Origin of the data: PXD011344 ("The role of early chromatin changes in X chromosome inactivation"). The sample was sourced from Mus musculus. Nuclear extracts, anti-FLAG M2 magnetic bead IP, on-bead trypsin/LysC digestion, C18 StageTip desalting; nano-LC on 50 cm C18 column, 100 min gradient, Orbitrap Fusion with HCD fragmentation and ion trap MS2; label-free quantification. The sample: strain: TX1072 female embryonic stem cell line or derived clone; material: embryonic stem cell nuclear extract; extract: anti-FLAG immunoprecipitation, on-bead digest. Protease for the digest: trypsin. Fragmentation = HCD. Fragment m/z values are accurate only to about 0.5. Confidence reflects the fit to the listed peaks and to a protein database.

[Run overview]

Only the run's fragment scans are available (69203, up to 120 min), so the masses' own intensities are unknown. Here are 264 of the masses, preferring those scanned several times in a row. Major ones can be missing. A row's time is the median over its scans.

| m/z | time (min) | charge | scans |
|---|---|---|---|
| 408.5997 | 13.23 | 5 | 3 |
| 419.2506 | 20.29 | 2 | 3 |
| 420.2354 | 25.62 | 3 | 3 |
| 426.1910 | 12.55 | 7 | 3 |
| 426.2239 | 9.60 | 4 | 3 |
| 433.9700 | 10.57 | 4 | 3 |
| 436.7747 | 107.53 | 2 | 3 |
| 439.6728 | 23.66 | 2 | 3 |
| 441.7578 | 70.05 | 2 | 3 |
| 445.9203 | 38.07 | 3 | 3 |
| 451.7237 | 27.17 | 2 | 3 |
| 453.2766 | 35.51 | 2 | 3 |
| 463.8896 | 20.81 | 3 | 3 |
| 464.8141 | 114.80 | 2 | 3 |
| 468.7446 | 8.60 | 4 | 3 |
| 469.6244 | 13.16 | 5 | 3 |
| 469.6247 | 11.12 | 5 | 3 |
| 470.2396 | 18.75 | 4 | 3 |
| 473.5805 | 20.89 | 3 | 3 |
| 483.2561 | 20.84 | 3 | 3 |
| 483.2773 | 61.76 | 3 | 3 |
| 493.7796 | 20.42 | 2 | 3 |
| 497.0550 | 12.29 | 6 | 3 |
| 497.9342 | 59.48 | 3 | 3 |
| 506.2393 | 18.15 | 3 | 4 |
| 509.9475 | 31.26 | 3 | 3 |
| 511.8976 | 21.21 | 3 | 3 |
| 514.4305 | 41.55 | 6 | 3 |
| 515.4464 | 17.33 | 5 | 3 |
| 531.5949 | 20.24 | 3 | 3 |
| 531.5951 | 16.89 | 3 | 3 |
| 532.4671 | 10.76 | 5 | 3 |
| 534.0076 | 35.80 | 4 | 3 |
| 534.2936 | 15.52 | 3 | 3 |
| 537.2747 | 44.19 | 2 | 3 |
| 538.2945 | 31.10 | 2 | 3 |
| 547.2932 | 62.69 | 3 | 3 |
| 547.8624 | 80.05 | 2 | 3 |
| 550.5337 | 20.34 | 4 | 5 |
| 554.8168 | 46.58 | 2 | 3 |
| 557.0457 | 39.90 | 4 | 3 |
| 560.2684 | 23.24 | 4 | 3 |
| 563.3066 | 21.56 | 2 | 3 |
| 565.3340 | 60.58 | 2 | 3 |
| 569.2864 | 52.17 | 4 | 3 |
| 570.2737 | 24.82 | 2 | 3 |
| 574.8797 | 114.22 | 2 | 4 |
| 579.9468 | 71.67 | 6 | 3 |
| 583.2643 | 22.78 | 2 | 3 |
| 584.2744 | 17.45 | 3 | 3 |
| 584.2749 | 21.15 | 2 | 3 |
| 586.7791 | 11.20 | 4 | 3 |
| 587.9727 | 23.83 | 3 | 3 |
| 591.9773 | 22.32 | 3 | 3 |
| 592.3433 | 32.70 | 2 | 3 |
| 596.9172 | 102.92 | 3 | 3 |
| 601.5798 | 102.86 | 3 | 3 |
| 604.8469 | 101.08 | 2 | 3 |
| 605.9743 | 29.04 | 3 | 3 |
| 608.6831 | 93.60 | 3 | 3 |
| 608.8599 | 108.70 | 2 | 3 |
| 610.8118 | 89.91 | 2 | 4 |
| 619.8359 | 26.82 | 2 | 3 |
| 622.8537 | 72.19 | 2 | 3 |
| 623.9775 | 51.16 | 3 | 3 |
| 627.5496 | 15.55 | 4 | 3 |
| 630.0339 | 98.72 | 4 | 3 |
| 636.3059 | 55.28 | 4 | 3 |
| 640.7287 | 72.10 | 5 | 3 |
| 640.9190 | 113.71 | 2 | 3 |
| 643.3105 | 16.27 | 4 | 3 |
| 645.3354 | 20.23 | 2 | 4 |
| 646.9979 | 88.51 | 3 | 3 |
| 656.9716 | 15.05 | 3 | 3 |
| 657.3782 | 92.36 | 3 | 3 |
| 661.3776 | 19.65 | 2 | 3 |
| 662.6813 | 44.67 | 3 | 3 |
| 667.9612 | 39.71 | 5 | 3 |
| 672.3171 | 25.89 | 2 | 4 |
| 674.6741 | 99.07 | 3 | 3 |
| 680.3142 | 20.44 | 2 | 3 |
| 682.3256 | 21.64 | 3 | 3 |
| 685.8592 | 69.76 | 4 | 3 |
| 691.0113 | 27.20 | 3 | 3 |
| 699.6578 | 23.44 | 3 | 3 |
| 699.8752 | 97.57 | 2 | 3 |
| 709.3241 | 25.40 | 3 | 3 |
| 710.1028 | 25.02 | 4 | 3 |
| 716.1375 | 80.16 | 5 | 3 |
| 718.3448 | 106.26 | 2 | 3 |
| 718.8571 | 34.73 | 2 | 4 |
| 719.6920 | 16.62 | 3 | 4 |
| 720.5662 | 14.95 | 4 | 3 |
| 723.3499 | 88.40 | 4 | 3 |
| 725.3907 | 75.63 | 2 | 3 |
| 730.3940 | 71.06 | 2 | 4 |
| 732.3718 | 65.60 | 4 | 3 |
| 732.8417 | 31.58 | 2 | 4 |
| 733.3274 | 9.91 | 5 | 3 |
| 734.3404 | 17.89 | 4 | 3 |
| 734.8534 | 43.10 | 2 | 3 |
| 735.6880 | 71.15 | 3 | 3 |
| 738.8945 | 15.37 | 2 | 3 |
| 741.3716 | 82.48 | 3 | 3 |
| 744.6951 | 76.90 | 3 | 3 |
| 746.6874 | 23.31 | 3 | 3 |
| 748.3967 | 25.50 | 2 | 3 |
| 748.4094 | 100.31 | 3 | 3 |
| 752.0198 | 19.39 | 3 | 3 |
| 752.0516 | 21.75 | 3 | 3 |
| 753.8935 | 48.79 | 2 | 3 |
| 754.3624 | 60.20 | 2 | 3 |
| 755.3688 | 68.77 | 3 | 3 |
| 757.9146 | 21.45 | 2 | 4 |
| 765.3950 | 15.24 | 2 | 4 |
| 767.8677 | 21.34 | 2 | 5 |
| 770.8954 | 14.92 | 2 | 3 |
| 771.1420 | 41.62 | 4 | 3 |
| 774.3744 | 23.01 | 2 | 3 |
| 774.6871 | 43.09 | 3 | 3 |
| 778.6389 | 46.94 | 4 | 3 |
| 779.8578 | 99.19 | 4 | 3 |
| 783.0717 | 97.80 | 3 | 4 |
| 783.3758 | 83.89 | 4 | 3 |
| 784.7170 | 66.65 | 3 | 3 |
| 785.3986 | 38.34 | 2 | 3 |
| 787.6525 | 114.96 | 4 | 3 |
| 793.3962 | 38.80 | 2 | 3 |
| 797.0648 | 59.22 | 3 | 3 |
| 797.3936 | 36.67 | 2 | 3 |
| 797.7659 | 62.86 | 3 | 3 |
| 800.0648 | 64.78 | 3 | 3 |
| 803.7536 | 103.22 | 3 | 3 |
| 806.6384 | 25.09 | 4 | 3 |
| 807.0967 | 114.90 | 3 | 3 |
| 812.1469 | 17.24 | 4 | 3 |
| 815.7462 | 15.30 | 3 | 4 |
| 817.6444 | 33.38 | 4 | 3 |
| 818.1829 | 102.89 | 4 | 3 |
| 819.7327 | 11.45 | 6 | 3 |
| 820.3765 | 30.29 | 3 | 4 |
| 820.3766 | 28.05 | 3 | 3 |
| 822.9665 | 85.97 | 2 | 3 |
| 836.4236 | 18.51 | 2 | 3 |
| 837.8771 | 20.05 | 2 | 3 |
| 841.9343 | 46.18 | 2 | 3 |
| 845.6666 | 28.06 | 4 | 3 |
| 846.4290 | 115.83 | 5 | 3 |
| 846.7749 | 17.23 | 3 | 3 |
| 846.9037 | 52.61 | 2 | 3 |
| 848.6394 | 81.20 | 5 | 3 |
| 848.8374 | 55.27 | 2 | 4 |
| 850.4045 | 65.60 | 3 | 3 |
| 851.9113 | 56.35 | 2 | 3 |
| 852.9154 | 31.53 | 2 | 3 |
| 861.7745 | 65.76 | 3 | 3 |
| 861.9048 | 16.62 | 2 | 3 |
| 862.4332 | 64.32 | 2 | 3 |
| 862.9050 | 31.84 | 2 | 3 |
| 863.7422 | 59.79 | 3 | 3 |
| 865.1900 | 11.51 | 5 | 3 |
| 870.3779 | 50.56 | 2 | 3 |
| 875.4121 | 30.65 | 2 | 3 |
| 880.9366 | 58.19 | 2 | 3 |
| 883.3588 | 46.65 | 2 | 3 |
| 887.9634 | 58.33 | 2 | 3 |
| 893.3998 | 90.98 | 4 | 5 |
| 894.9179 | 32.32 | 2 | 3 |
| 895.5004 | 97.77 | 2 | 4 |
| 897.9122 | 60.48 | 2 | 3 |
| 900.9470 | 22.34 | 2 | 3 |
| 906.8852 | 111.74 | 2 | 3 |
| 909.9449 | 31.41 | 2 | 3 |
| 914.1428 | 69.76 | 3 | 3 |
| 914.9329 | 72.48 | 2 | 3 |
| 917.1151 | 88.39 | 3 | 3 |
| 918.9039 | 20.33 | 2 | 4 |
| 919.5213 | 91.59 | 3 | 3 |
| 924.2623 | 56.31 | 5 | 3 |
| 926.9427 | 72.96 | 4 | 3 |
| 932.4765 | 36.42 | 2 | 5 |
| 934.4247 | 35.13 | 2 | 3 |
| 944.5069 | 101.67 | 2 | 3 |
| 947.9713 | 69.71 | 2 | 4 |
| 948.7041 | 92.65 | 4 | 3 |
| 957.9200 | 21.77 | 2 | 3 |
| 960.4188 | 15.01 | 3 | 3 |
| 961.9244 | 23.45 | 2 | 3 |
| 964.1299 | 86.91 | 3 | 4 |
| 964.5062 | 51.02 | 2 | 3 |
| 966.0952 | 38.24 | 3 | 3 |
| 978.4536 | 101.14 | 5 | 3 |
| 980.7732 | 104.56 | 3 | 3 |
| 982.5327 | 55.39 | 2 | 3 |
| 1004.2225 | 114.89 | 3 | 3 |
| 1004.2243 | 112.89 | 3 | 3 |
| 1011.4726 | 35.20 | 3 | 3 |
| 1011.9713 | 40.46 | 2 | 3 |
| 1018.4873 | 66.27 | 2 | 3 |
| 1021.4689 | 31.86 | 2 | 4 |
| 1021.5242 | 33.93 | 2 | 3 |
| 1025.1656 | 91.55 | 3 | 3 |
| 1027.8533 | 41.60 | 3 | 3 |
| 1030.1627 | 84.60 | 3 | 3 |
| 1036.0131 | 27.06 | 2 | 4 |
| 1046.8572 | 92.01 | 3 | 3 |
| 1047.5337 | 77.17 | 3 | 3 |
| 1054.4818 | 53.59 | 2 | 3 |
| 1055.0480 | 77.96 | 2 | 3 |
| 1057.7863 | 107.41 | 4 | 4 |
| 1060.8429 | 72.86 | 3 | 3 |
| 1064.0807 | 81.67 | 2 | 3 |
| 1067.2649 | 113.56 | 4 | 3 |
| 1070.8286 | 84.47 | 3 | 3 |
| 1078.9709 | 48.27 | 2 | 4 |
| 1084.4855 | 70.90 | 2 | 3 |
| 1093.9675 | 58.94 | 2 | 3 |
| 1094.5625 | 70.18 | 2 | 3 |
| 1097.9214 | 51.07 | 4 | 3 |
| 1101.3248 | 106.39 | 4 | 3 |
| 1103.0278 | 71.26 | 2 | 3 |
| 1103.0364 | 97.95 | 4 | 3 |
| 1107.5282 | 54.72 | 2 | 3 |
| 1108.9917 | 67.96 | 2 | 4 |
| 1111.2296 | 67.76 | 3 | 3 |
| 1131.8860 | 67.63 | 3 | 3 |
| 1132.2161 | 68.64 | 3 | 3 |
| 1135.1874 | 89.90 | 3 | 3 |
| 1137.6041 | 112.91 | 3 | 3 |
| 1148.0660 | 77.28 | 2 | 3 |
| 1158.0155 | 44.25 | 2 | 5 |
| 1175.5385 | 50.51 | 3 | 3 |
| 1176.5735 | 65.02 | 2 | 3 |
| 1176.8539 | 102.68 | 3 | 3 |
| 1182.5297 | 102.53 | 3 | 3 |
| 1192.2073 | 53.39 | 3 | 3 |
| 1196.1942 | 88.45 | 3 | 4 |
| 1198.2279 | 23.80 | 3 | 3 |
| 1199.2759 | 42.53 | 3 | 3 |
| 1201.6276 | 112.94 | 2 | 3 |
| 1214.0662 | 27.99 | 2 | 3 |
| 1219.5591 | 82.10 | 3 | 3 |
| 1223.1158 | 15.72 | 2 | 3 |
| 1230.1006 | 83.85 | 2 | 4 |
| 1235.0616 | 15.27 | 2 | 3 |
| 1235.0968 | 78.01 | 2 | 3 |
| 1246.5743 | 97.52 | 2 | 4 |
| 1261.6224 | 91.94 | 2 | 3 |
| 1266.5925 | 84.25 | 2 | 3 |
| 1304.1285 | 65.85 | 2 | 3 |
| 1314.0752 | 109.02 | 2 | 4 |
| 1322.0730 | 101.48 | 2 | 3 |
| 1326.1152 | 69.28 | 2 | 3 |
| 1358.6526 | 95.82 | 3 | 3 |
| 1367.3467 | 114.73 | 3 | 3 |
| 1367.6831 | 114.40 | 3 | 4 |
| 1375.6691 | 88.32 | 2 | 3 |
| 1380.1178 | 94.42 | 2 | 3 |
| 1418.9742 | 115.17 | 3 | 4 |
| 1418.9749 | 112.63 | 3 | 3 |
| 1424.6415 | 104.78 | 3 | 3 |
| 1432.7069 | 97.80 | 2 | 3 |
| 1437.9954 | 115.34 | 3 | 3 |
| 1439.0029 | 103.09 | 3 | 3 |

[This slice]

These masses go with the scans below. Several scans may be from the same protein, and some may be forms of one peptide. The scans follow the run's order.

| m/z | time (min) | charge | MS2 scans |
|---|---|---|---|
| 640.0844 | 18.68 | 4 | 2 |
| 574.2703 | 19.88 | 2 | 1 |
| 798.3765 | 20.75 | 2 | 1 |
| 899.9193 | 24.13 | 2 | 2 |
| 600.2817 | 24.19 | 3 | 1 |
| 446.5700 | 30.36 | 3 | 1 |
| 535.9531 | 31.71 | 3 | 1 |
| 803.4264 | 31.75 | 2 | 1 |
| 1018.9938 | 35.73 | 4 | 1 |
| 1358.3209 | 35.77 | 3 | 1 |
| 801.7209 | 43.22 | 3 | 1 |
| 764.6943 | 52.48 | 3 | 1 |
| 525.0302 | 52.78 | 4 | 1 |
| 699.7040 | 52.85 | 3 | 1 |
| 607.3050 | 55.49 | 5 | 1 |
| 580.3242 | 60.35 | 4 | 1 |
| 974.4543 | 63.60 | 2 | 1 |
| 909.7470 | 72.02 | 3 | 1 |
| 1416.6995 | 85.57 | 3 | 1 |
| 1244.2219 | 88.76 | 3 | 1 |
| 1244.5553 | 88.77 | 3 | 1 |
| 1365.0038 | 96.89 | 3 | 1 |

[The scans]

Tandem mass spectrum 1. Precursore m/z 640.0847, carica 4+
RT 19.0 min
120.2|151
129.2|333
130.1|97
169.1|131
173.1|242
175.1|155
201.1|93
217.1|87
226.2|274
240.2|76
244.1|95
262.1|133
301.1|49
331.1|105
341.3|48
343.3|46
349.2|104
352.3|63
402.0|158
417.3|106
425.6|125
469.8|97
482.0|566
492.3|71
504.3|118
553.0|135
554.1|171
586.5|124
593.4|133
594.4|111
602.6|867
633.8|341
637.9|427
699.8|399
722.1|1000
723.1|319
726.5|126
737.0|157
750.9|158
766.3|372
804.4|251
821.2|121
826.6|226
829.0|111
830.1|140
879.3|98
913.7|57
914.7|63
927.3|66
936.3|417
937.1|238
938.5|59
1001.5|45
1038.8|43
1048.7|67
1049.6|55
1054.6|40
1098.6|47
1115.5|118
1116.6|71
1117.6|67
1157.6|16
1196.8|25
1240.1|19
What each peak is:
- y1 +R, 175.1
- y9 2+, 504.3
- y11 2+ +PV, 602.6
- y12 2+ +A, 637.9
- y12 3+, 425.6
- y14 2+ +PA, 722.1
- y14 3+, 482.0
- y16 2+ +SE, 830.1
- y18 2+ +PD, 936.3
- y20 2+ +PK, 1048.7
- y20 3+, 699.8
- b10, 1115.5
- b14 2+, 726.5
- y16-H2O 2+, 821.2
- y23-H2O 2+, 1196.8
- b10-NH3, 1098.6
- b2-H2O or y2-H2O, 244.1
- y2 or b2, 262.1
- b3-H2O or y3-H2O, 331.1
- y3 or b3, 349.2
- y10 2+ or y16 3+, 554.1
- b16 2+ or y23 3+, 804.4
- imm(F), 120.2
- b10 13C, 1116.6
Best match: FNSLPKPDSEPAAPVGYKRPGSSR (99%)
Protein: Pleckstrin homology domain-containing family G member 3 (Plekhg3, Q4VAC9)

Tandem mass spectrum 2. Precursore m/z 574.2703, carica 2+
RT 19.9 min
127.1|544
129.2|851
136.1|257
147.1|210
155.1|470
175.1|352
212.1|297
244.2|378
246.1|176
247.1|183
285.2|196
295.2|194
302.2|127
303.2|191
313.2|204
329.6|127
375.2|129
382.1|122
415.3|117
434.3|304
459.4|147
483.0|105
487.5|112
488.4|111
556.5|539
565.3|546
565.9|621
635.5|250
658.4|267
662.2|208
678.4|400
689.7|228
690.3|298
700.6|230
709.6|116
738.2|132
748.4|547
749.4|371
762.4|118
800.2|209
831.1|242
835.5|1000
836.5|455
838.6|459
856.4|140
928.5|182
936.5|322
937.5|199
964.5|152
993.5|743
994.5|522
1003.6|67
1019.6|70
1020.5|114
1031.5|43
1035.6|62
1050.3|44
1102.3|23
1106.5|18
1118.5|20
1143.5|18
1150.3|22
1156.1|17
What each peak is:
- y1 +R, 175.1
- y2 +Q, 303.2
- y3 +M, 434.3
- y5 +WQ, 748.4
- y6 +S, 835.5
- y7 +T, 936.5
- y8 +G, 993.5
- b2 +GP, 155.1
- b3 +G, 212.1
- b4 +T, 313.2
- b4-H2O, 295.2
- b5-H2O, 382.1
- a2, 127.1
- a4 or y2-H2O, 285.2
- precursor-H2O 2+, 565.3
- y6 13C, 836.5
- y7 13C, 937.5
- y8 13C, 994.5
Best match: GPGTSWQMQR (99%)
Protein: Ubiquitin carboxyl-terminal hydrolase 53 (Usp53, P15975)

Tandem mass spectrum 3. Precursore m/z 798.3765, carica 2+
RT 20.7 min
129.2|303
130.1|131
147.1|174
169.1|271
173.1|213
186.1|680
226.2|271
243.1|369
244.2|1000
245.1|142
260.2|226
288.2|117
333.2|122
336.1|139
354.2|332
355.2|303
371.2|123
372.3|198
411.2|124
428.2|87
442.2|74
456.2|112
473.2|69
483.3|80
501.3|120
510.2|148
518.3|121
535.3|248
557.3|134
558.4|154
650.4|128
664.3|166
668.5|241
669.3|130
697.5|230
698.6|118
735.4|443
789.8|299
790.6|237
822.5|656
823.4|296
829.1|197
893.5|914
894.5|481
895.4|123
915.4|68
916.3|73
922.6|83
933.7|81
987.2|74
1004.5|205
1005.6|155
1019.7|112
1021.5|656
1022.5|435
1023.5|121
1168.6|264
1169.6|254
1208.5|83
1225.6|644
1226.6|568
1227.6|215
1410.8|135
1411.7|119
What each peak is:
- y1 +K, 147.1
- y2 +P, 244.2
- y3 +Q, 372.3
- y4 +Y, 535.3
- y5 +E, 664.3
- y6 +A, 735.4
- y7 +S, 822.5
- y8 +A, 893.5
- y9 +Q, 1021.5
- y10 +F, 1168.6
- y11 +G, 1225.6
- y13 +GQ, 1410.8
- b2 +GQ, 186.1
- b3 +G, 243.1
- b4 +Q, 371.2
- b5 +G, 428.2
- y1-H2O, 129.2
- y4-NH3, 518.3
- y9-NH3, 1004.5
- y11-NH3, 1208.5
- y12-H2O 2+, 668.5
- b2-NH3, 169.1
- b5-NH3, 411.2
- b6-H2O, 557.3
- b6-NH3, 558.4
- b10-NH3, 915.4
- y2-H2O or b3-NH3, 226.2
- y3-H2O or b4-NH3, 354.2
- y7 13C, 823.4
- y8 13C, 894.5
- y9-NH3 13C, 1005.6
- y9 13C, 1022.5
- y11 13C, 1226.6
- y13 13C, 1411.7
Best match: GQGQGFQASAEYQPK (99%)
Protein: Pleckstrin homology domain-containing family G member 3 (Plekhg3, Q4VAC9)

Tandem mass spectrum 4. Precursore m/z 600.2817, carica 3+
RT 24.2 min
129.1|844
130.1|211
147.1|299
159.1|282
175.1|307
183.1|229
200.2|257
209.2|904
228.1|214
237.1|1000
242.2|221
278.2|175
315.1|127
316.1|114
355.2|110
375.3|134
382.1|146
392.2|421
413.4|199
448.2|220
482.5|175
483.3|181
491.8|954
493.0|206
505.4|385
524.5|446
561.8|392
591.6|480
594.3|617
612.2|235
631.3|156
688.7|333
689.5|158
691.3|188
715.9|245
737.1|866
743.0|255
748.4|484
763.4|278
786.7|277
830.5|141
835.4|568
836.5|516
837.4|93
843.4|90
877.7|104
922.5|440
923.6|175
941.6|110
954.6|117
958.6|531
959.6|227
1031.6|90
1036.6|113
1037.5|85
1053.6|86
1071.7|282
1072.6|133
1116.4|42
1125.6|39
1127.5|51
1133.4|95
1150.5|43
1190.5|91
What each peak is:
- y1 +K, 147.1
- y2 +M, 278.2
- y3 +N, 392.2
- y4 +L, 505.4
- y5 +W, 691.3
- y6 +G, 748.4
- y7 +S, 835.4
- y8 +S, 922.5
- y9 +N, 1036.6
- y10 +N, 1150.5
- b2 +HV, 237.1
- b4 +PN, 448.2
- b7 +SNN, 763.4
- y1-H2O, 129.1
- b6-H2O, 631.3
- a2, 209.2
- precursor-H2O 3+, 594.3
- imm(W), 159.1
- y8 13C, 923.6
- y9 13C, 1037.5
Best match: HVPNSNNNSSGWLNMK (99%)
Protein: Pleckstrin homology domain-containing family G member 3 (Plekhg3, Q4VAC9)

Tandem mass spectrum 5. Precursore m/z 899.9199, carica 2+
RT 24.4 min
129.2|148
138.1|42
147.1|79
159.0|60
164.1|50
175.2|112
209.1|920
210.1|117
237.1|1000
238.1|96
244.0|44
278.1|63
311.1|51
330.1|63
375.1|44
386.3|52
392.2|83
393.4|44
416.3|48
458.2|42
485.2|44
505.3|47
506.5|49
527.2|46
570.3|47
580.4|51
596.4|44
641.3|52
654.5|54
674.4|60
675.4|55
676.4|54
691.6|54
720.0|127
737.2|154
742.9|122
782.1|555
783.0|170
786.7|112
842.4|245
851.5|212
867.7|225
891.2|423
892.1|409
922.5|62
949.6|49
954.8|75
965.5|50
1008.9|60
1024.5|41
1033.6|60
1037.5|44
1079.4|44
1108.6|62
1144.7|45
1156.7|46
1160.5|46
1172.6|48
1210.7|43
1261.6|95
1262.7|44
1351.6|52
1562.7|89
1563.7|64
Same neutral mass as scan 4, at another charge and at about the same time. Shared peaks include that scan's b2, y1, y2, y3, y4 and y8.
What each peak is:
- y1 +K, 147.1
- y2 +M, 278.1
- y3 +N, 392.2
- y4 +L, 505.3
- y8, 922.5
- y12, 1351.6
- y14 +PN, 1562.7
- y14 2+, 782.1
- b2 +HV, 237.1
- b11, 1108.6
- y1-H2O, 129.2
- y3-NH3, 375.1
- y5-NH3, 674.4
- a2, 209.1
- precursor-H2O 2+, 891.2
- imm(W), 159.0
- y14 13C, 1563.7
Best match: HVPNSNNNSSGWLNMK (99%)
Protein: Pleckstrin homology domain-containing family G member 3 (Plekhg3, Q4VAC9)

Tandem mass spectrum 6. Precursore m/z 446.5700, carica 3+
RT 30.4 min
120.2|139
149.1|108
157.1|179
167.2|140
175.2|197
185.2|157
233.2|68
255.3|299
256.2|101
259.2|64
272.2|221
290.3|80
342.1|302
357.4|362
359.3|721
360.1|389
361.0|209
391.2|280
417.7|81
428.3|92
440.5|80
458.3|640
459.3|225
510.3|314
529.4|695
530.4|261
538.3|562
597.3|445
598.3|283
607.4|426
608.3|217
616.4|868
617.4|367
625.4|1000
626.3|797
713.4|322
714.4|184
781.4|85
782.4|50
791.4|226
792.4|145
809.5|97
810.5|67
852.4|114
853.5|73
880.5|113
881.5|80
What each peak is:
- y1 +R, 175.2
- y2 +P, 272.2
- y3 +S, 359.3
- y4 +V, 458.3
- y5 +A, 529.4
- y6 +S, 616.4
- y7 +P, 713.4
- y7 2+, 357.4
- b3 +RFS, 391.2
- b4 +F, 538.3
- b5 +S, 625.4
- b7 +PS, 809.5
- b8 +A, 880.5
- y1-H2O, 157.1
- y2-NH3, 255.3
- b5-H2O, 607.4
- b7-H2O, 791.4
- a4, 510.3
- imm(F), 120.2
- y4 13C, 459.3
- y5 13C, 530.4
- y6 13C, 617.4
- y7 13C, 714.4
- b7-H2O 13C, 792.4
- b8 13C, 881.5
Best match: RFSFSPSAVSPR (99%)
Protein: Pleckstrin homology domain-containing family G member 3 (Plekhg3, Q4VAC9)

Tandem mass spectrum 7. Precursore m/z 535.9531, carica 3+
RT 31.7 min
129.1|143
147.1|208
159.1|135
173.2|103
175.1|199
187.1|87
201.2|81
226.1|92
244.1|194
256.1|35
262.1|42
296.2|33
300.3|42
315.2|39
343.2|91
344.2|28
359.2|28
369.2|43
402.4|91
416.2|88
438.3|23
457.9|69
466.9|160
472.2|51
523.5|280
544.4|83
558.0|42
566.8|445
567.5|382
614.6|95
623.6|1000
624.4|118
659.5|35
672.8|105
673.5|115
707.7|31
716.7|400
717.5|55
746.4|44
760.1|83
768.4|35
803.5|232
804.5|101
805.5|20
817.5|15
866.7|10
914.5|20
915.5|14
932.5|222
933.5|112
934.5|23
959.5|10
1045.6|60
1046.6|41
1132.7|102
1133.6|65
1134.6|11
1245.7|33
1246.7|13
What each peak is:
- y3 +LAR, 359.2
- y4 +G, 416.2
- y5 +K, 544.4
- y6 +D, 659.5
- y7 +S, 746.4
- y9 +EG, 932.5
- y9 2+, 466.9
- y10 +L, 1045.6
- y10 2+, 523.5
- y11 +S, 1132.7
- y11 2+, 566.8
- y12 +L, 1245.7
- y12 2+, 623.6
- y13 2+ +V, 672.8
- y15 2+ +SS, 760.1
- b3 +SSS, 262.1
- y9-H2O, 914.5
- y9-H2O 2+, 457.9
- y11-H2O 2+, 558.0
- b3-H2O, 244.1
- b4-H2O, 343.2
- a2, 147.1
- y1 or b2, 175.1
- y8 2+ or b8 2+, 402.4
- y14 2+ or b15 2+, 716.7
- y8 or b8, 803.5
- y9-H2O 13C, 915.5
- y9 13C, 933.5
- y10 13C, 1046.6
- y11 13C, 1133.6
- y12 13C, 1246.7
Best match: SSSVLSLEGSDKGLAR (99%)
Protein: Pleckstrin homology domain-containing family G member 3 (Plekhg3, Q4VAC9)

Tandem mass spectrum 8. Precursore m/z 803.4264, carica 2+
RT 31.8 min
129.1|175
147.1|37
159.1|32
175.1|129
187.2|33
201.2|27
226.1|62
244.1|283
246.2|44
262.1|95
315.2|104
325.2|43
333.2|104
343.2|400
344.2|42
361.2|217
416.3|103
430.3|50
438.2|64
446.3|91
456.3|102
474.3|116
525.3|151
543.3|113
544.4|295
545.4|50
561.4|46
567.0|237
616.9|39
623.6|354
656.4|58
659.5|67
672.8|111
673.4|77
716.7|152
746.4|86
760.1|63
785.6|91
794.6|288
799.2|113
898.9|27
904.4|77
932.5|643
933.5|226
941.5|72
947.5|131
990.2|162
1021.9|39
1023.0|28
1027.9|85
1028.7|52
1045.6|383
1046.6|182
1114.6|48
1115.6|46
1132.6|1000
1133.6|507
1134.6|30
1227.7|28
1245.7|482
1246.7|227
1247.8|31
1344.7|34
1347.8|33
The same neutral mass as scan 7, in a different charge state and at about the same time. Shared peaks include scan 7's y9, y10, y11, y11 2+, y12, y12 2+, y13 2+ and y15 2+.
What each peak is:
- y2 +AR, 246.2
- y4 +GL, 416.3
- y5 +K, 544.4
- y6 +D, 659.5
- y7 +S, 746.4
- y9 +EG, 932.5
- y10 +L, 1045.6
- y11 +S, 1132.6
- y11 2+, 567.0
- y12 +L, 1245.7
- y12 2+, 623.6
- y13 +V, 1344.7
- y13 2+, 672.8
- y15 2+ +SS, 760.1
- b3 +SSS, 262.1
- b4 +V, 361.2
- b5 +L, 474.3
- b6 +S, 561.4
- b10, 947.5
- y11-H2O, 1114.6
- y12-H2O, 1227.7
- b3-H2O, 244.1
- b4-H2O, 343.2
- b5-H2O, 456.3
- b6-H2O, 543.3
- b7-H2O, 656.4
- a2, 147.1
- a4, 333.2
- a5, 446.3
- b2 or y1, 175.1
- y14 2+ or b15 2+, 716.7
- b8-H2O or y8-H2O, 785.6
- precursor-H2O 2+, 794.6
- y5 13C, 545.4
- y9 13C, 933.5
- y10 13C, 1046.6
- y11 13C, 1133.6
- y12 13C, 1246.7
Best match: SSSVLSLEGSDKGLAR (99%)
Protein: Pleckstrin homology domain-containing family G member 3 (Plekhg3, Q4VAC9)

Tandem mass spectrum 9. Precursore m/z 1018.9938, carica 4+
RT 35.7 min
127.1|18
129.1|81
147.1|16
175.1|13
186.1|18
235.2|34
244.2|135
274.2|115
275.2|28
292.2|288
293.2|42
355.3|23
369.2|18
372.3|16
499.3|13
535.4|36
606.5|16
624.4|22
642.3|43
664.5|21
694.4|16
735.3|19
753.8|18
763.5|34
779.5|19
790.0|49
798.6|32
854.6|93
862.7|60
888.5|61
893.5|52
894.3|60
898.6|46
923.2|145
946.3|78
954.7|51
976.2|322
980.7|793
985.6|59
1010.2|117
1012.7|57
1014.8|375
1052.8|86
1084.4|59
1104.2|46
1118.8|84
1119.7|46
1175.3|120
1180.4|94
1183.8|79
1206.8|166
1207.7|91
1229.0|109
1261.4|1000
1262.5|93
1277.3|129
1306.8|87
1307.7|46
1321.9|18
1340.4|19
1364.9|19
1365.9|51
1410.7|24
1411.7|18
What each peak is:
- y2 +PK, 244.2
- y4 +YQ, 535.4
- y8, 893.5
- y13, 1410.7
- y15 2+ +GQ, 798.6
- y16 2+ +K, 862.7
- y18 2+ +AL, 954.7
- y20 2+ +PV, 1052.8
- y27 3+, 923.2
- y32 3+, 1104.2
- y37 3+, 1261.4
- b3 +GPH, 292.2
- b8, 763.5
- b16 2+, 790.0
- b17 2+ +E, 854.6
- b23 2+, 1118.8
- b24 2+ +L, 1175.3
- b36 3+, 1180.4
- b38 3+ +YQ, 1277.3
- y1-H2O, 129.1
- y3-NH3, 355.3
- b3-H2O, 274.2
- b20-H2O 2+, 976.2
- y38 3+ or b13, 1306.8
- y13 13C, 1411.7
Best match: GPHPSSTVGLEEDSGKESSSPVALKGQGQGFQASAEYQPK with an M+1 precursor (80%)
Protein: Pleckstrin homology domain-containing family G member 3 (Plekhg3, Q4VAC9), if the peptide is right

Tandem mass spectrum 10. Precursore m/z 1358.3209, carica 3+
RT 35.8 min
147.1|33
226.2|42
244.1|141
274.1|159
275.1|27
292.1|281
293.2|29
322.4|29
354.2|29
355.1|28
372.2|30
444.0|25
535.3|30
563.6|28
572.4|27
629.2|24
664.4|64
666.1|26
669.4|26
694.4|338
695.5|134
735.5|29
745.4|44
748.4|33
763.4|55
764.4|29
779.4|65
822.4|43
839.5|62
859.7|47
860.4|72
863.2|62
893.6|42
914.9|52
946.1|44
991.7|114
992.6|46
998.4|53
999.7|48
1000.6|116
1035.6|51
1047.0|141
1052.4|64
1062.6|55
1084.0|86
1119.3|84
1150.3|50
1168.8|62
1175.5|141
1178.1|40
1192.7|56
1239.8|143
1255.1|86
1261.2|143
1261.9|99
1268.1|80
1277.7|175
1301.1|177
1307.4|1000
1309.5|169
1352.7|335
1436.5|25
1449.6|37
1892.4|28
What each peak is:
- y1 +K, 147.1
- y2 +P, 244.1
- y3 +Q, 372.2
- y6 +AEY, 735.5
- y7 +S, 822.4
- y8 +A, 893.6
- y37 3+, 1261.2
- b3 +GPH, 292.1
- b8, 763.4
- b11 +GLE, 1062.6
- b24 2+, 1175.5
- b26 2+ +KG, 1268.1
- b39 3+, 1309.5
- y2-H2O, 226.2
- y3-H2O, 354.2
- y37-H2O 3+, 1255.1
- b3-H2O, 274.1
- b8-H2O, 745.4
- b8 13C, 764.4
Best match: GPHPSSTVGLEEDSGKESSSPVALKGQGQGFQASAEYQPK with an M+1 precursor (70%)
Protein: Pleckstrin homology domain-containing family G member 3 (Plekhg3, Q4VAC9), if the peptide is right

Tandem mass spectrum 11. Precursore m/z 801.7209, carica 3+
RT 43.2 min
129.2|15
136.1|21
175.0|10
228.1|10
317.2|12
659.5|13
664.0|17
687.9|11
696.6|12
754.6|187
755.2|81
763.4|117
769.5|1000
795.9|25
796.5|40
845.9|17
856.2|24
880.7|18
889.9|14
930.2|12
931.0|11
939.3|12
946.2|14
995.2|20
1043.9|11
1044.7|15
What each peak is:
- precursor-H3PO4 3+, 769.5
Best match: SSAAVETS[Phospho]PRRFSFSPSAVSPR (60%); else SSAAVETSPRRFSFS[Phospho]PSAVSPR (10%); else SSAAVETSPRRFSFSPSAVS[Phospho]PR (5%)
The site of the modification is ambiguous.
Protein: Pleckstrin homology domain-containing family G member 3 (Plekhg3, Q4VAC9), if the peptide is right

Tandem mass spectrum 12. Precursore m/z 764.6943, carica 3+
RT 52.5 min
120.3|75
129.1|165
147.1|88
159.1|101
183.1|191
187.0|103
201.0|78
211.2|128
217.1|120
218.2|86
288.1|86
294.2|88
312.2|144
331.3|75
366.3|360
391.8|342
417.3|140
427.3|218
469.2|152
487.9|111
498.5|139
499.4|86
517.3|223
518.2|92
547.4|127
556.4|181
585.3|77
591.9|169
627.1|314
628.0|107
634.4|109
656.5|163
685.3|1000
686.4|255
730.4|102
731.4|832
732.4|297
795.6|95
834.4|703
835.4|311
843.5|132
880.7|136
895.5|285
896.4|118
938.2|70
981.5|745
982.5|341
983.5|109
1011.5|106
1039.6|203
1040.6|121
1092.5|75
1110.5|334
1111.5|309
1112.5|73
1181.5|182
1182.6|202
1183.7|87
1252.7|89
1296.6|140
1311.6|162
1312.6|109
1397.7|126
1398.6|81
What each peak is:
- y1 +K, 147.1
- y2 +A, 218.2
- y3 +I, 331.3
- y5 +SE, 547.4
- y6 +S, 634.4
- y7 +P, 731.4
- y7 2+, 366.3
- y8 +C, 834.4
- y9 +F, 981.5
- y10 +E, 1110.5
- y11 +A, 1181.5
- y12 +D, 1296.6
- y13 +T, 1397.7
- b2 +TD, 217.1
- b5 +KGD, 517.3
- b7 +PA, 685.3
- b8 2+ +P, 391.8
- b9 +I, 895.5
- b11 2+ +TD, 556.4
- b12 +A, 1182.6
- b12 2+, 591.9
- b13 +E, 1311.6
- b13 2+, 656.5
- y1-H2O, 129.1
- y2-NH3, 201.0
- y10-H2O, 1092.5
- y15-H2O 2+, 795.6
- imm(F), 120.3
- b5 13C, 518.2
- b7 13C, 686.4
- y7 13C, 732.4
- y8 13C, 835.4
- b9 13C, 896.4
- y9 13C, 982.5
- b12 13C, 1183.7
- b13 13C, 1312.6
- y13 13C, 1398.6
Best match: TDKGDPAPITDAEFCPSSEIAK (99%)
Protein: Pleckstrin homology domain-containing family G member 3 (Plekhg3, Q4VAC9)

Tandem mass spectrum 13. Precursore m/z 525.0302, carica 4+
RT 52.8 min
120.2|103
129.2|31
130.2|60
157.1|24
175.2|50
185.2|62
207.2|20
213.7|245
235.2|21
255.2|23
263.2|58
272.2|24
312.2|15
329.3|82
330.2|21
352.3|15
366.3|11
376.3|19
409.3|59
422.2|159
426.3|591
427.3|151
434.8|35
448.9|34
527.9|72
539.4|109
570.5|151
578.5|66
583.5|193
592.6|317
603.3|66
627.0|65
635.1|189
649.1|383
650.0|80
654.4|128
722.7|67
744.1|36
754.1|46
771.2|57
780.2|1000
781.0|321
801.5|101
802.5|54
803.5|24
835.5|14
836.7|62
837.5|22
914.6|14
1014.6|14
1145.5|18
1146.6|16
What each peak is:
- y1 +R, 175.2
- y2 +P, 272.2
- y3 +G, 329.3
- y4 +P, 426.3
- y4 2+, 213.7
- y5 +L, 539.4
- y6 +D, 654.4
- y7 +F, 801.5
- y8 +L, 914.6
- b9 2+, 448.9
- b11 2+ +WT, 592.6
- b12 2+ +L, 649.1
- b13 2+ +F, 722.7
- b14 2+ +D, 780.2
- b15 2+ +L, 836.7
- y1-H2O, 157.1
- y2-NH3, 255.2
- y4-NH3, 409.3
- b11-H2O 2+, 583.5
- a1, 129.2
- imm(F), 120.2
- y4 13C, 427.3
- y7 13C, 802.5
Best match: RPGSSRPASWTLFDLPGPR (99%)
Protein: Pleckstrin homology domain-containing family G member 3 (Plekhg3, Q4VAC9)

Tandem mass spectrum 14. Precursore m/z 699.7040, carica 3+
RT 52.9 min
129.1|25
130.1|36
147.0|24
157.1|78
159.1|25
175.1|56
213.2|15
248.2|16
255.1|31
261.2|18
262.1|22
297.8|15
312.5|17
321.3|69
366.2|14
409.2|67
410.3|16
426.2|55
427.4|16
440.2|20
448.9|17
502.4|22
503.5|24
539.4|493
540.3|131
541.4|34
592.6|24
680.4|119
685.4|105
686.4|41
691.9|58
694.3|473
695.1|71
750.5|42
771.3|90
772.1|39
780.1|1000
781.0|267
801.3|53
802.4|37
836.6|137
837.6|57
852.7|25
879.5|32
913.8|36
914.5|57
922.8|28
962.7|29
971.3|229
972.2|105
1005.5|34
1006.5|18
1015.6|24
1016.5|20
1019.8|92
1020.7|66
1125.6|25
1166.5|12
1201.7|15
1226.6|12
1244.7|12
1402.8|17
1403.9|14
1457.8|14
The same neutral mass as scan 13, in a different charge state and at about the same time. Recurring here: that scan's b14 2+, b15 2+, y1, y4, y5, y7 and y8.
What each peak is:
- y1 +R, 175.1
- y4 +PGP, 426.2
- y5 +L, 539.4
- y7 +FD, 801.3
- y8 +L, 914.5
- y9 +T, 1015.6
- y10 +W, 1201.7
- y12 2+ +AS, 680.4
- y18 2+, 971.3
- b6 2+, 321.3
- b14 2+, 780.1
- b15 2+ +L, 836.6
- y1-H2O, 157.1
- y2-NH3, 255.1
- y4-NH3, 409.2
- b9-NH3, 879.5
- a1, 129.1
- b14-NH3 2+ or b14-H2O 2+, 771.3
- imm(W), 159.1
- y4-NH3 13C, 410.3
- y4 13C, 427.4
- y5 13C, 540.3
- y9 13C, 1016.5
Best match: RPGSSRPASWTLFDLPGPR (99%)
Protein: Pleckstrin homology domain-containing family G member 3 (Plekhg3, Q4VAC9)

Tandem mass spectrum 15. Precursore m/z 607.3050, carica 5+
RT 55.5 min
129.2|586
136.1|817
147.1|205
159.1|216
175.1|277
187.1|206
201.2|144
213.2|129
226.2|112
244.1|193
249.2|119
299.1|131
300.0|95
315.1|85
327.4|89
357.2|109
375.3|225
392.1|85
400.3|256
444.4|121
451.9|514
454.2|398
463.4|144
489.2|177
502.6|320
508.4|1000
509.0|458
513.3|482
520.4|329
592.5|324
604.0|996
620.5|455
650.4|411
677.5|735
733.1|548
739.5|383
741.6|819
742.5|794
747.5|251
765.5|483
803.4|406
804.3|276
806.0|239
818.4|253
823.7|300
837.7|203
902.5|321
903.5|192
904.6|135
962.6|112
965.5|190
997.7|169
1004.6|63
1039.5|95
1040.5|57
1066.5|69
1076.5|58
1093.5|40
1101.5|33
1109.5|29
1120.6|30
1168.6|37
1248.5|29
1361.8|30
What each peak is:
- y1 +R, 175.1
- y3 +SI, 375.3
- y6 +AGF, 650.4
- y7 +D, 765.5
- y8 +H, 902.5
- y9 +H, 1039.5
- y9 2+, 520.4
- y10 +E, 1168.6
- y11 2+ +A, 620.5
- y12 2+ +N, 677.5
- y13 2+ +E, 741.6
- y14 2+ +Y, 823.7
- y20 3+, 803.4
- b3 +DRQ, 400.3
- b4 +L, 513.3
- b16 2+, 997.7
- b17 2+ +H, 1066.5
- y3-H2O, 357.2
- y7-H2O, 747.5
- b8-NH3, 965.5
- a2, 244.1
- y8 2+ or y12 3+, 451.9
- imm(Y), 136.1
- y8 13C, 903.5
- y9 13C, 1040.5
Best match: DRQLLDKIKNYYENAEHHDAGFSIR (99%)
Protein: Pleckstrin homology domain-containing family G member 3 (Plekhg3, Q4VAC9)

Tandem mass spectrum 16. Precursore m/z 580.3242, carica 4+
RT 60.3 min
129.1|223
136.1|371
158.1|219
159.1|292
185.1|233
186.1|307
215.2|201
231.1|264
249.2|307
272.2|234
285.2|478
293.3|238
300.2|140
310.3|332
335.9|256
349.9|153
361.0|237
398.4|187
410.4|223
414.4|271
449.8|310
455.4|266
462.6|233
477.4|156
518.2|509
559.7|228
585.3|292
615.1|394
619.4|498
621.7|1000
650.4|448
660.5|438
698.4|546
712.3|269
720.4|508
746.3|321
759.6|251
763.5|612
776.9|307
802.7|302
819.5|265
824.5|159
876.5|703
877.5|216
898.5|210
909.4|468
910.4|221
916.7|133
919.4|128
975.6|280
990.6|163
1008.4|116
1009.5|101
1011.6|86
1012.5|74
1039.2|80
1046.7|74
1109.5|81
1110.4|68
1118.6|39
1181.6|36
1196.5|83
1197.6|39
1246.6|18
What each peak is:
- y2 +PR, 272.2
- y5 +PLH, 619.4
- y5 2+, 310.3
- y6 +T, 720.4
- y6 2+, 361.0
- y7 +V, 819.5
- y10 +GEL, 1118.6
- y10 2+, 559.7
- y11 +Q, 1246.6
- b5 2+, 300.2
- b6 +L, 712.3
- y1-NH3, 158.1
- a2, 215.2
- y7 2+ or y11-H2O 3+, 410.4
Best match: ELVKELSSSVQGELVTPLHPR (90%)
Protein: Pleckstrin homology domain-containing family G member 3 (Plekhg3, Q4VAC9)

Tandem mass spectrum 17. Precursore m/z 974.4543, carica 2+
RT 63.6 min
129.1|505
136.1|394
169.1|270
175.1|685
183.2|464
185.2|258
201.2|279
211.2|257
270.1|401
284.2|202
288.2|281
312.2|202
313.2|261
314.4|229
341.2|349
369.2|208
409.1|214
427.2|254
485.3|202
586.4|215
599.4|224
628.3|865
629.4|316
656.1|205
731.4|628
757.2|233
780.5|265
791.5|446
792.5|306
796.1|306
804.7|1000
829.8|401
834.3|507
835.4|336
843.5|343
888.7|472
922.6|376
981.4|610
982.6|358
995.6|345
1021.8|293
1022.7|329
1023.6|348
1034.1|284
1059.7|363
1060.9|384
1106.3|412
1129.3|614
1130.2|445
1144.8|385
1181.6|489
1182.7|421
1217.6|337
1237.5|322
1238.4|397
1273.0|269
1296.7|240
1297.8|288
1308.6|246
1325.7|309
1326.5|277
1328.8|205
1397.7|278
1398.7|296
Against scan 12, the neutral mass is about 344.17 Da lighter. Recurring here: scan 12's y7, y8, y9, y11, y12 and y13. Moved by the same mass: that scan's b7 to 341.2 (b4 here).
What each peak is:
- y7, 731.4
- y8 +C, 834.3
- y9 +F, 981.4
- y11 +AE, 1181.6
- y12 +D, 1296.7
- y13 +T, 1397.7
- y15 2+ +PI, 804.7
- y17 2+ +PA, 888.7
- b3 +GDP, 270.1
- b4 +A, 341.2
- b12, 1217.6
- y1-H2O, 129.1
- y2-NH3, 201.2
- y3-H2O or a4, 313.2
- y8 13C, 835.4
- y11 13C, 1182.7
- y13 13C, 1398.7
Best match: GDPAPITDAEFCPSSEIAK (99%)
Protein: Pleckstrin homology domain-containing family G member 3 (Plekhg3, Q4VAC9)

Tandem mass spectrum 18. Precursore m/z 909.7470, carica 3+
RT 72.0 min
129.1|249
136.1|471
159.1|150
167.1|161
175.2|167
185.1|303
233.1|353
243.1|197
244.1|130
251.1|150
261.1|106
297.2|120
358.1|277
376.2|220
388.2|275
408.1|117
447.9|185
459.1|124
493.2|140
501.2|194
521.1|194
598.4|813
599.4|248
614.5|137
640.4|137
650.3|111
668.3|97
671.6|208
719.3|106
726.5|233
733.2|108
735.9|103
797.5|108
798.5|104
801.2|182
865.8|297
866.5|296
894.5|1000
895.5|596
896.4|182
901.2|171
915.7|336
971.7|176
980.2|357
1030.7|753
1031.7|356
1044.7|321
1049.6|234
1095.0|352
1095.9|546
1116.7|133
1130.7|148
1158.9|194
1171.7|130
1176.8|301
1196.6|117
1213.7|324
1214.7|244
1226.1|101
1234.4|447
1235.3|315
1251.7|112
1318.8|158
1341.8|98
What each peak is:
- y1 +R, 175.2
- y3 +NV, 388.2
- y4 +L, 501.2
- y5 +P, 598.4
- y6 +Q, 726.5
- y7 +A, 797.5
- y8 +P, 894.5
- y11 +GFD, 1213.7
- y12 +K, 1341.8
- y12 2+, 671.6
- y13 2+ +E, 735.9
- y15 2+ +EM, 865.8
- y16 2+ +V, 915.7
- y17 2+ +E, 980.2
- y18 2+ +T, 1030.7
- y19 2+ +E, 1095.0
- y20 2+ +Y, 1176.8
- y21 2+ +D, 1234.4
- b2 +EM, 261.1
- b3 +D, 376.2
- b5 +YE, 668.3
- b2-H2O, 243.1
- b3-H2O, 358.1
- b4-H2O, 521.1
- b5-H2O, 650.3
- a2, 233.1
- imm(Y), 136.1
- y5 13C, 599.4
- y8 13C, 895.5
- y11 13C, 1214.7
Best match: EMDYETEVEMEKGFDPAQPLNVR (99%)
Protein: Nuclear pore complex protein Nup160 (Nup160, Q9Z0W3)

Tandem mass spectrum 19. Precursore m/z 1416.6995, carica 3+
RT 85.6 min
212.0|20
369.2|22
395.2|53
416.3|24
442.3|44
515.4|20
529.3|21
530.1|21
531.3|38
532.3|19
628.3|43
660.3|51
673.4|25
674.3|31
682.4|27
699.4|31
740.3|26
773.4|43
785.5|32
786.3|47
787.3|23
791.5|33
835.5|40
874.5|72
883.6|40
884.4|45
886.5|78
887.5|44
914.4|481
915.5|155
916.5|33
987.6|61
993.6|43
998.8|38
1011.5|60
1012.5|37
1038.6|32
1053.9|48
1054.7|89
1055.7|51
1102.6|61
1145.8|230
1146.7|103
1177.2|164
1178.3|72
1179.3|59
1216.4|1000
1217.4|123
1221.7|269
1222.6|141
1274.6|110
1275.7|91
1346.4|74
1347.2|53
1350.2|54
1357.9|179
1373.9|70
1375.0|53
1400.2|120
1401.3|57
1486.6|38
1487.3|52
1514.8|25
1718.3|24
What each peak is:
- y4, 531.3
- y5 +E, 660.3
- y6 +L, 773.4
- y7 +T, 874.5
- y8 +L, 987.6
- y9 +D, 1102.6
- y11 +TA, 1274.6
- y12 +V, 1373.9
- y25 2+, 1357.9
- b4, 442.3
- b6 +GE, 628.3
- b7 +A, 699.4
- b8 +S, 786.3
- b9 +Q, 914.4
- b10 +P, 1011.5
- b12 +PL, 1221.7
- b7-NH3, 682.4
- b10-H2O, 993.6
- a9, 886.5
- b8 13C, 787.3
- b9 13C, 915.5
- b10 13C, 1012.5
- b12 13C, 1222.6
- y11 13C, 1275.7
- y12 13C, 1375.0
Best match: RLGDGEASQPPLPESPPQSQLNGGDALYVTADLTLENNQR (90%)
Protein: Pleckstrin homology domain-containing family G member 3 (Plekhg3, Q4VAC9)

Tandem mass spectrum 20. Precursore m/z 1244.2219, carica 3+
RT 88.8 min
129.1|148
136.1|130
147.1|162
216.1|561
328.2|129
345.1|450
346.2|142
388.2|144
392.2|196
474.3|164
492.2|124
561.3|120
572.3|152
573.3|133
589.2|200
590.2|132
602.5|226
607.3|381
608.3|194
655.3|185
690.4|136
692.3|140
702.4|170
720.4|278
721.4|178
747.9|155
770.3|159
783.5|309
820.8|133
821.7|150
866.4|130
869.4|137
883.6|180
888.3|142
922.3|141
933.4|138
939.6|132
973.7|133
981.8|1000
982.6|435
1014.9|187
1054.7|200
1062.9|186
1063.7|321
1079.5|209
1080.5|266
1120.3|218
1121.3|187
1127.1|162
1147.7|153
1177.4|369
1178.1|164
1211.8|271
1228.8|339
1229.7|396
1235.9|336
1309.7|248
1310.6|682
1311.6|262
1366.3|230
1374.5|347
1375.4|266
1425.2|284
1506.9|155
What each peak is:
- y1 +K, 147.1
- y4 +QQA, 474.3
- y5 +K, 602.5
- y9, 1079.5
- y11 +TE, 1309.7
- y17 2+, 933.4
- y18 2+ +P, 981.8
- y20 2+ +NY, 1120.3
- y21 2+ +N, 1177.4
- y22 2+ +C, 1228.8
- y24 2+ +QY, 1374.5
- b2 +SQ, 216.1
- b3 +E, 345.1
- b4 +F, 492.2
- b5 +D, 607.3
- b6 +I, 720.4
- b7 +Y, 883.6
- b21 2+, 1211.8
- y1-H2O, 129.1
- b3-NH3, 328.2
- b6-H2O, 702.4
- b7-NH3, 866.4
- imm(Y), 136.1
- b5 13C, 608.3
Best match: SQEFDIYTQYCNNYPNSVAALTECMQDKQQAK (99%)
Protein: Pleckstrin homology domain-containing family G member 3 (Plekhg3, Q4VAC9)

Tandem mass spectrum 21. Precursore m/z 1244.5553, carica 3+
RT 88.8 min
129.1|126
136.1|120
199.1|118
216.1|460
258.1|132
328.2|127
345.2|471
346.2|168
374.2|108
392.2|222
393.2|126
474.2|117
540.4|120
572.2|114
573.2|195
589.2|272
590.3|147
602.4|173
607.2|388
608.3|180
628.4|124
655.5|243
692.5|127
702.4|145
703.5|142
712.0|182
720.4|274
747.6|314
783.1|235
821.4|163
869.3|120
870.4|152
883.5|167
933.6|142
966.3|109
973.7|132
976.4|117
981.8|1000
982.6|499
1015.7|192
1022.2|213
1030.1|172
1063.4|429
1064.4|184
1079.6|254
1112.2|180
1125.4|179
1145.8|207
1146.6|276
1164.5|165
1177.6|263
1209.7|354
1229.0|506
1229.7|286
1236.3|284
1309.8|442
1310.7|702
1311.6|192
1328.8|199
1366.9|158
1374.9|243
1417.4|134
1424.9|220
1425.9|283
Relative to scan 20, this peptide measures about 1.00 Da heavier. Shared peaks include that scan's y5, y9, y11, y17 2+, y18 2+, y21 2+, y22 2+ and y24 2+.
What each peak is:
- y3 +QAK, 346.2
- y5 +KQ, 602.4
- y8 +MQD, 976.4
- y9 +C, 1079.6
- y9 2+, 540.4
- y11 +TE, 1309.8
- y12 2+ +L, 712.0
- y14 2+ +AA, 783.1
- y17 2+ +N[Deamidated]SV, 933.6
- y18 2+ +P, 981.8
- y19 2+ +Y, 1063.4
- y21 2+ +NN, 1177.6
- y22 2+ +C, 1229.0
- y23 2+ +Y, 1310.7
- y24 2+ +Q, 1374.9
- b2 +SQ, 216.1
- b3 +E, 345.2
- b5 +FD, 607.2
- b6 +I, 720.4
- b7 +Y, 883.5
- y1-H2O, 129.1
- b2-NH3, 199.1
- b5-H2O, 589.2
- b6-H2O, 702.4
- b20-H2O 2+, 1146.6
- y3-H2O or b3-NH3, 328.2
- y4 or b4-H2O, 474.2
- y20 3+ or y13 2+, 747.6
- imm(Y), 136.1
- b5 13C, 608.3
Best match: SQEFDIYTQYCNNYPN[Deamidated]SVAALTECMQDKQQAK (55%); else SQEFDIYTQYCNN[Deamidated]YPNSVAALTECMQDKQQAK (15%); else SQEFDIYTQYCN[Deamidated]NYPNSVAALTECMQDKQQAK (10%)
The site of the modification is ambiguous.
Protein: Pleckstrin homology domain-containing family G member 3 (Plekhg3, Q4VAC9), if the peptide is right

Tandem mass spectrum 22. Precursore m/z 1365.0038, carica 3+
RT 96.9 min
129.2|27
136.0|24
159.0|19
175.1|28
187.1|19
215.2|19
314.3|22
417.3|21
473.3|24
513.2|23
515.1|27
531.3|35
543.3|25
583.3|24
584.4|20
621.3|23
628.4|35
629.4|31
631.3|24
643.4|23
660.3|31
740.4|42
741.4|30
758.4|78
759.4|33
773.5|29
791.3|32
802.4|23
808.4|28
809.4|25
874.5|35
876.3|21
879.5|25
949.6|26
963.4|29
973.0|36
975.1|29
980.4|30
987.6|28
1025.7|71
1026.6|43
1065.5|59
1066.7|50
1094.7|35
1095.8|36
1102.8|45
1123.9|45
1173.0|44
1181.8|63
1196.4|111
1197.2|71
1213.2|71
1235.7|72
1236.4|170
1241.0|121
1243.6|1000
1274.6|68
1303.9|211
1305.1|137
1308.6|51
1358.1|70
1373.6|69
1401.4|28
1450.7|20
What each peak is:
- y1 +R, 175.1
- y3 +NQ, 417.3
- y4 +N, 531.3
- y5 +E, 660.3
- y6 +L, 773.5
- y7 +T, 874.5
- y8 +L, 987.6
- y9 +D, 1102.8
- y12 +VTA, 1373.6
- y22 2+, 1196.4
- b6, 543.3
- b8 +SQ, 758.4
- b11 +PPL, 1065.5
- y4-H2O, 513.2
- b8-H2O, 740.4
- imm(Y), 136.0
- b8 13C, 759.4
Best match: LGDGEASQPPLPESPPQSQLNGGDALYVTADLTLENNQR with an M+1 precursor (70%); else LGDGEASQPPLPESPPQSQLN[Deamidated]GGDALYVTADLTLENNQR (15%)
Deamidation and a 13C precursor both add about 1 Da.
Protein: Pleckstrin homology domain-containing family G member 3 (Plekhg3, Q4VAC9)

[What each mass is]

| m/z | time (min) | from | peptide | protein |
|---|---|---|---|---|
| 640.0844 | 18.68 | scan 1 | FNSLPKPDSEPAAPVGYKRPGSSR | Plekhg3 |
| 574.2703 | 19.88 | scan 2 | GPGTSWQMQR | Usp53 |
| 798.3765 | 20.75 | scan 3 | GQGQGFQASAEYQPK | Plekhg3 |
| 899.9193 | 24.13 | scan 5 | HVPNSNNNSSGWLNMK | Plekhg3 |
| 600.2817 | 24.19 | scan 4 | HVPNSNNNSSGWLNMK | Plekhg3 |
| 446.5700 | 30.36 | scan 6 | RFSFSPSAVSPR | Plekhg3 |
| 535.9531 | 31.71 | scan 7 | SSSVLSLEGSDKGLAR | Plekhg3 |
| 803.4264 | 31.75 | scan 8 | SSSVLSLEGSDKGLAR | Plekhg3 |
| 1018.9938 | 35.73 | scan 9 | GPHPSSTVGLEEDSGKESSSPVALKGQGQGFQASAEYQPK with an M+1 precursor (uncertain) | Plekhg3, if the peptide is right |
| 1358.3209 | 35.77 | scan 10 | GPHPSSTVGLEEDSGKESSSPVALKGQGQGFQASAEYQPK with an M+1 precursor (uncertain) | Plekhg3, if the peptide is right |
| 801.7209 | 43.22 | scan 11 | SSAAVETS[Phospho]PRRFSFSPSAVSPR (uncertain) | Plekhg3, if the peptide is right |
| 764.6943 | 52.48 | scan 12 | TDKGDPAPITDAEFCPSSEIAK | Plekhg3 |
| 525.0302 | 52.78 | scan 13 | RPGSSRPASWTLFDLPGPR | Plekhg3 |
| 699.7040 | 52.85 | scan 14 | RPGSSRPASWTLFDLPGPR | Plekhg3 |
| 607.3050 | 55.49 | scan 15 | DRQLLDKIKNYYENAEHHDAGFSIR | Plekhg3 |
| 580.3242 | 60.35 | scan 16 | ELVKELSSSVQGELVTPLHPR | Plekhg3 |
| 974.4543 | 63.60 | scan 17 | GDPAPITDAEFCPSSEIAK | Plekhg3 |
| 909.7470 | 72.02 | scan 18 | EMDYETEVEMEKGFDPAQPLNVR | Nup160 |
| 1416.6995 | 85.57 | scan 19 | RLGDGEASQPPLPESPPQSQLNGGDALYVTADLTLENNQR | Plekhg3 |
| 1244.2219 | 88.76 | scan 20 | SQEFDIYTQYCNNYPNSVAALTECMQDKQQAK | Plekhg3 |
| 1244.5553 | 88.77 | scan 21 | SQEFDIYTQYCNNYPN[Deamidated]SVAALTECMQDKQQAK (uncertain) | Plekhg3, if the peptide is right |
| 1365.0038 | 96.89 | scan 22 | LGDGEASQPPLPESPPQSQLNGGDALYVTADLTLENNQR with an M+1 precursor (uncertain) | Plekhg3 |

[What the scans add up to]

- Scans 1, 3, 4, 5, 6, 7, 8, 12, 13, 14, 15, 16, 17, 19, 20 and 22: 13 peptides of Pleckstrin homology domain-containing family G member 3 (Plekhg3, Q4VAC9). These scans cover residues 57-72, 174-205, 757-772, 834-858, 878-936, 1006-1026, 1132-1143, 1226-1265 and 1297-1311 of its 1341 residues. Scans 9, 10, 11 and 21 may belong here too.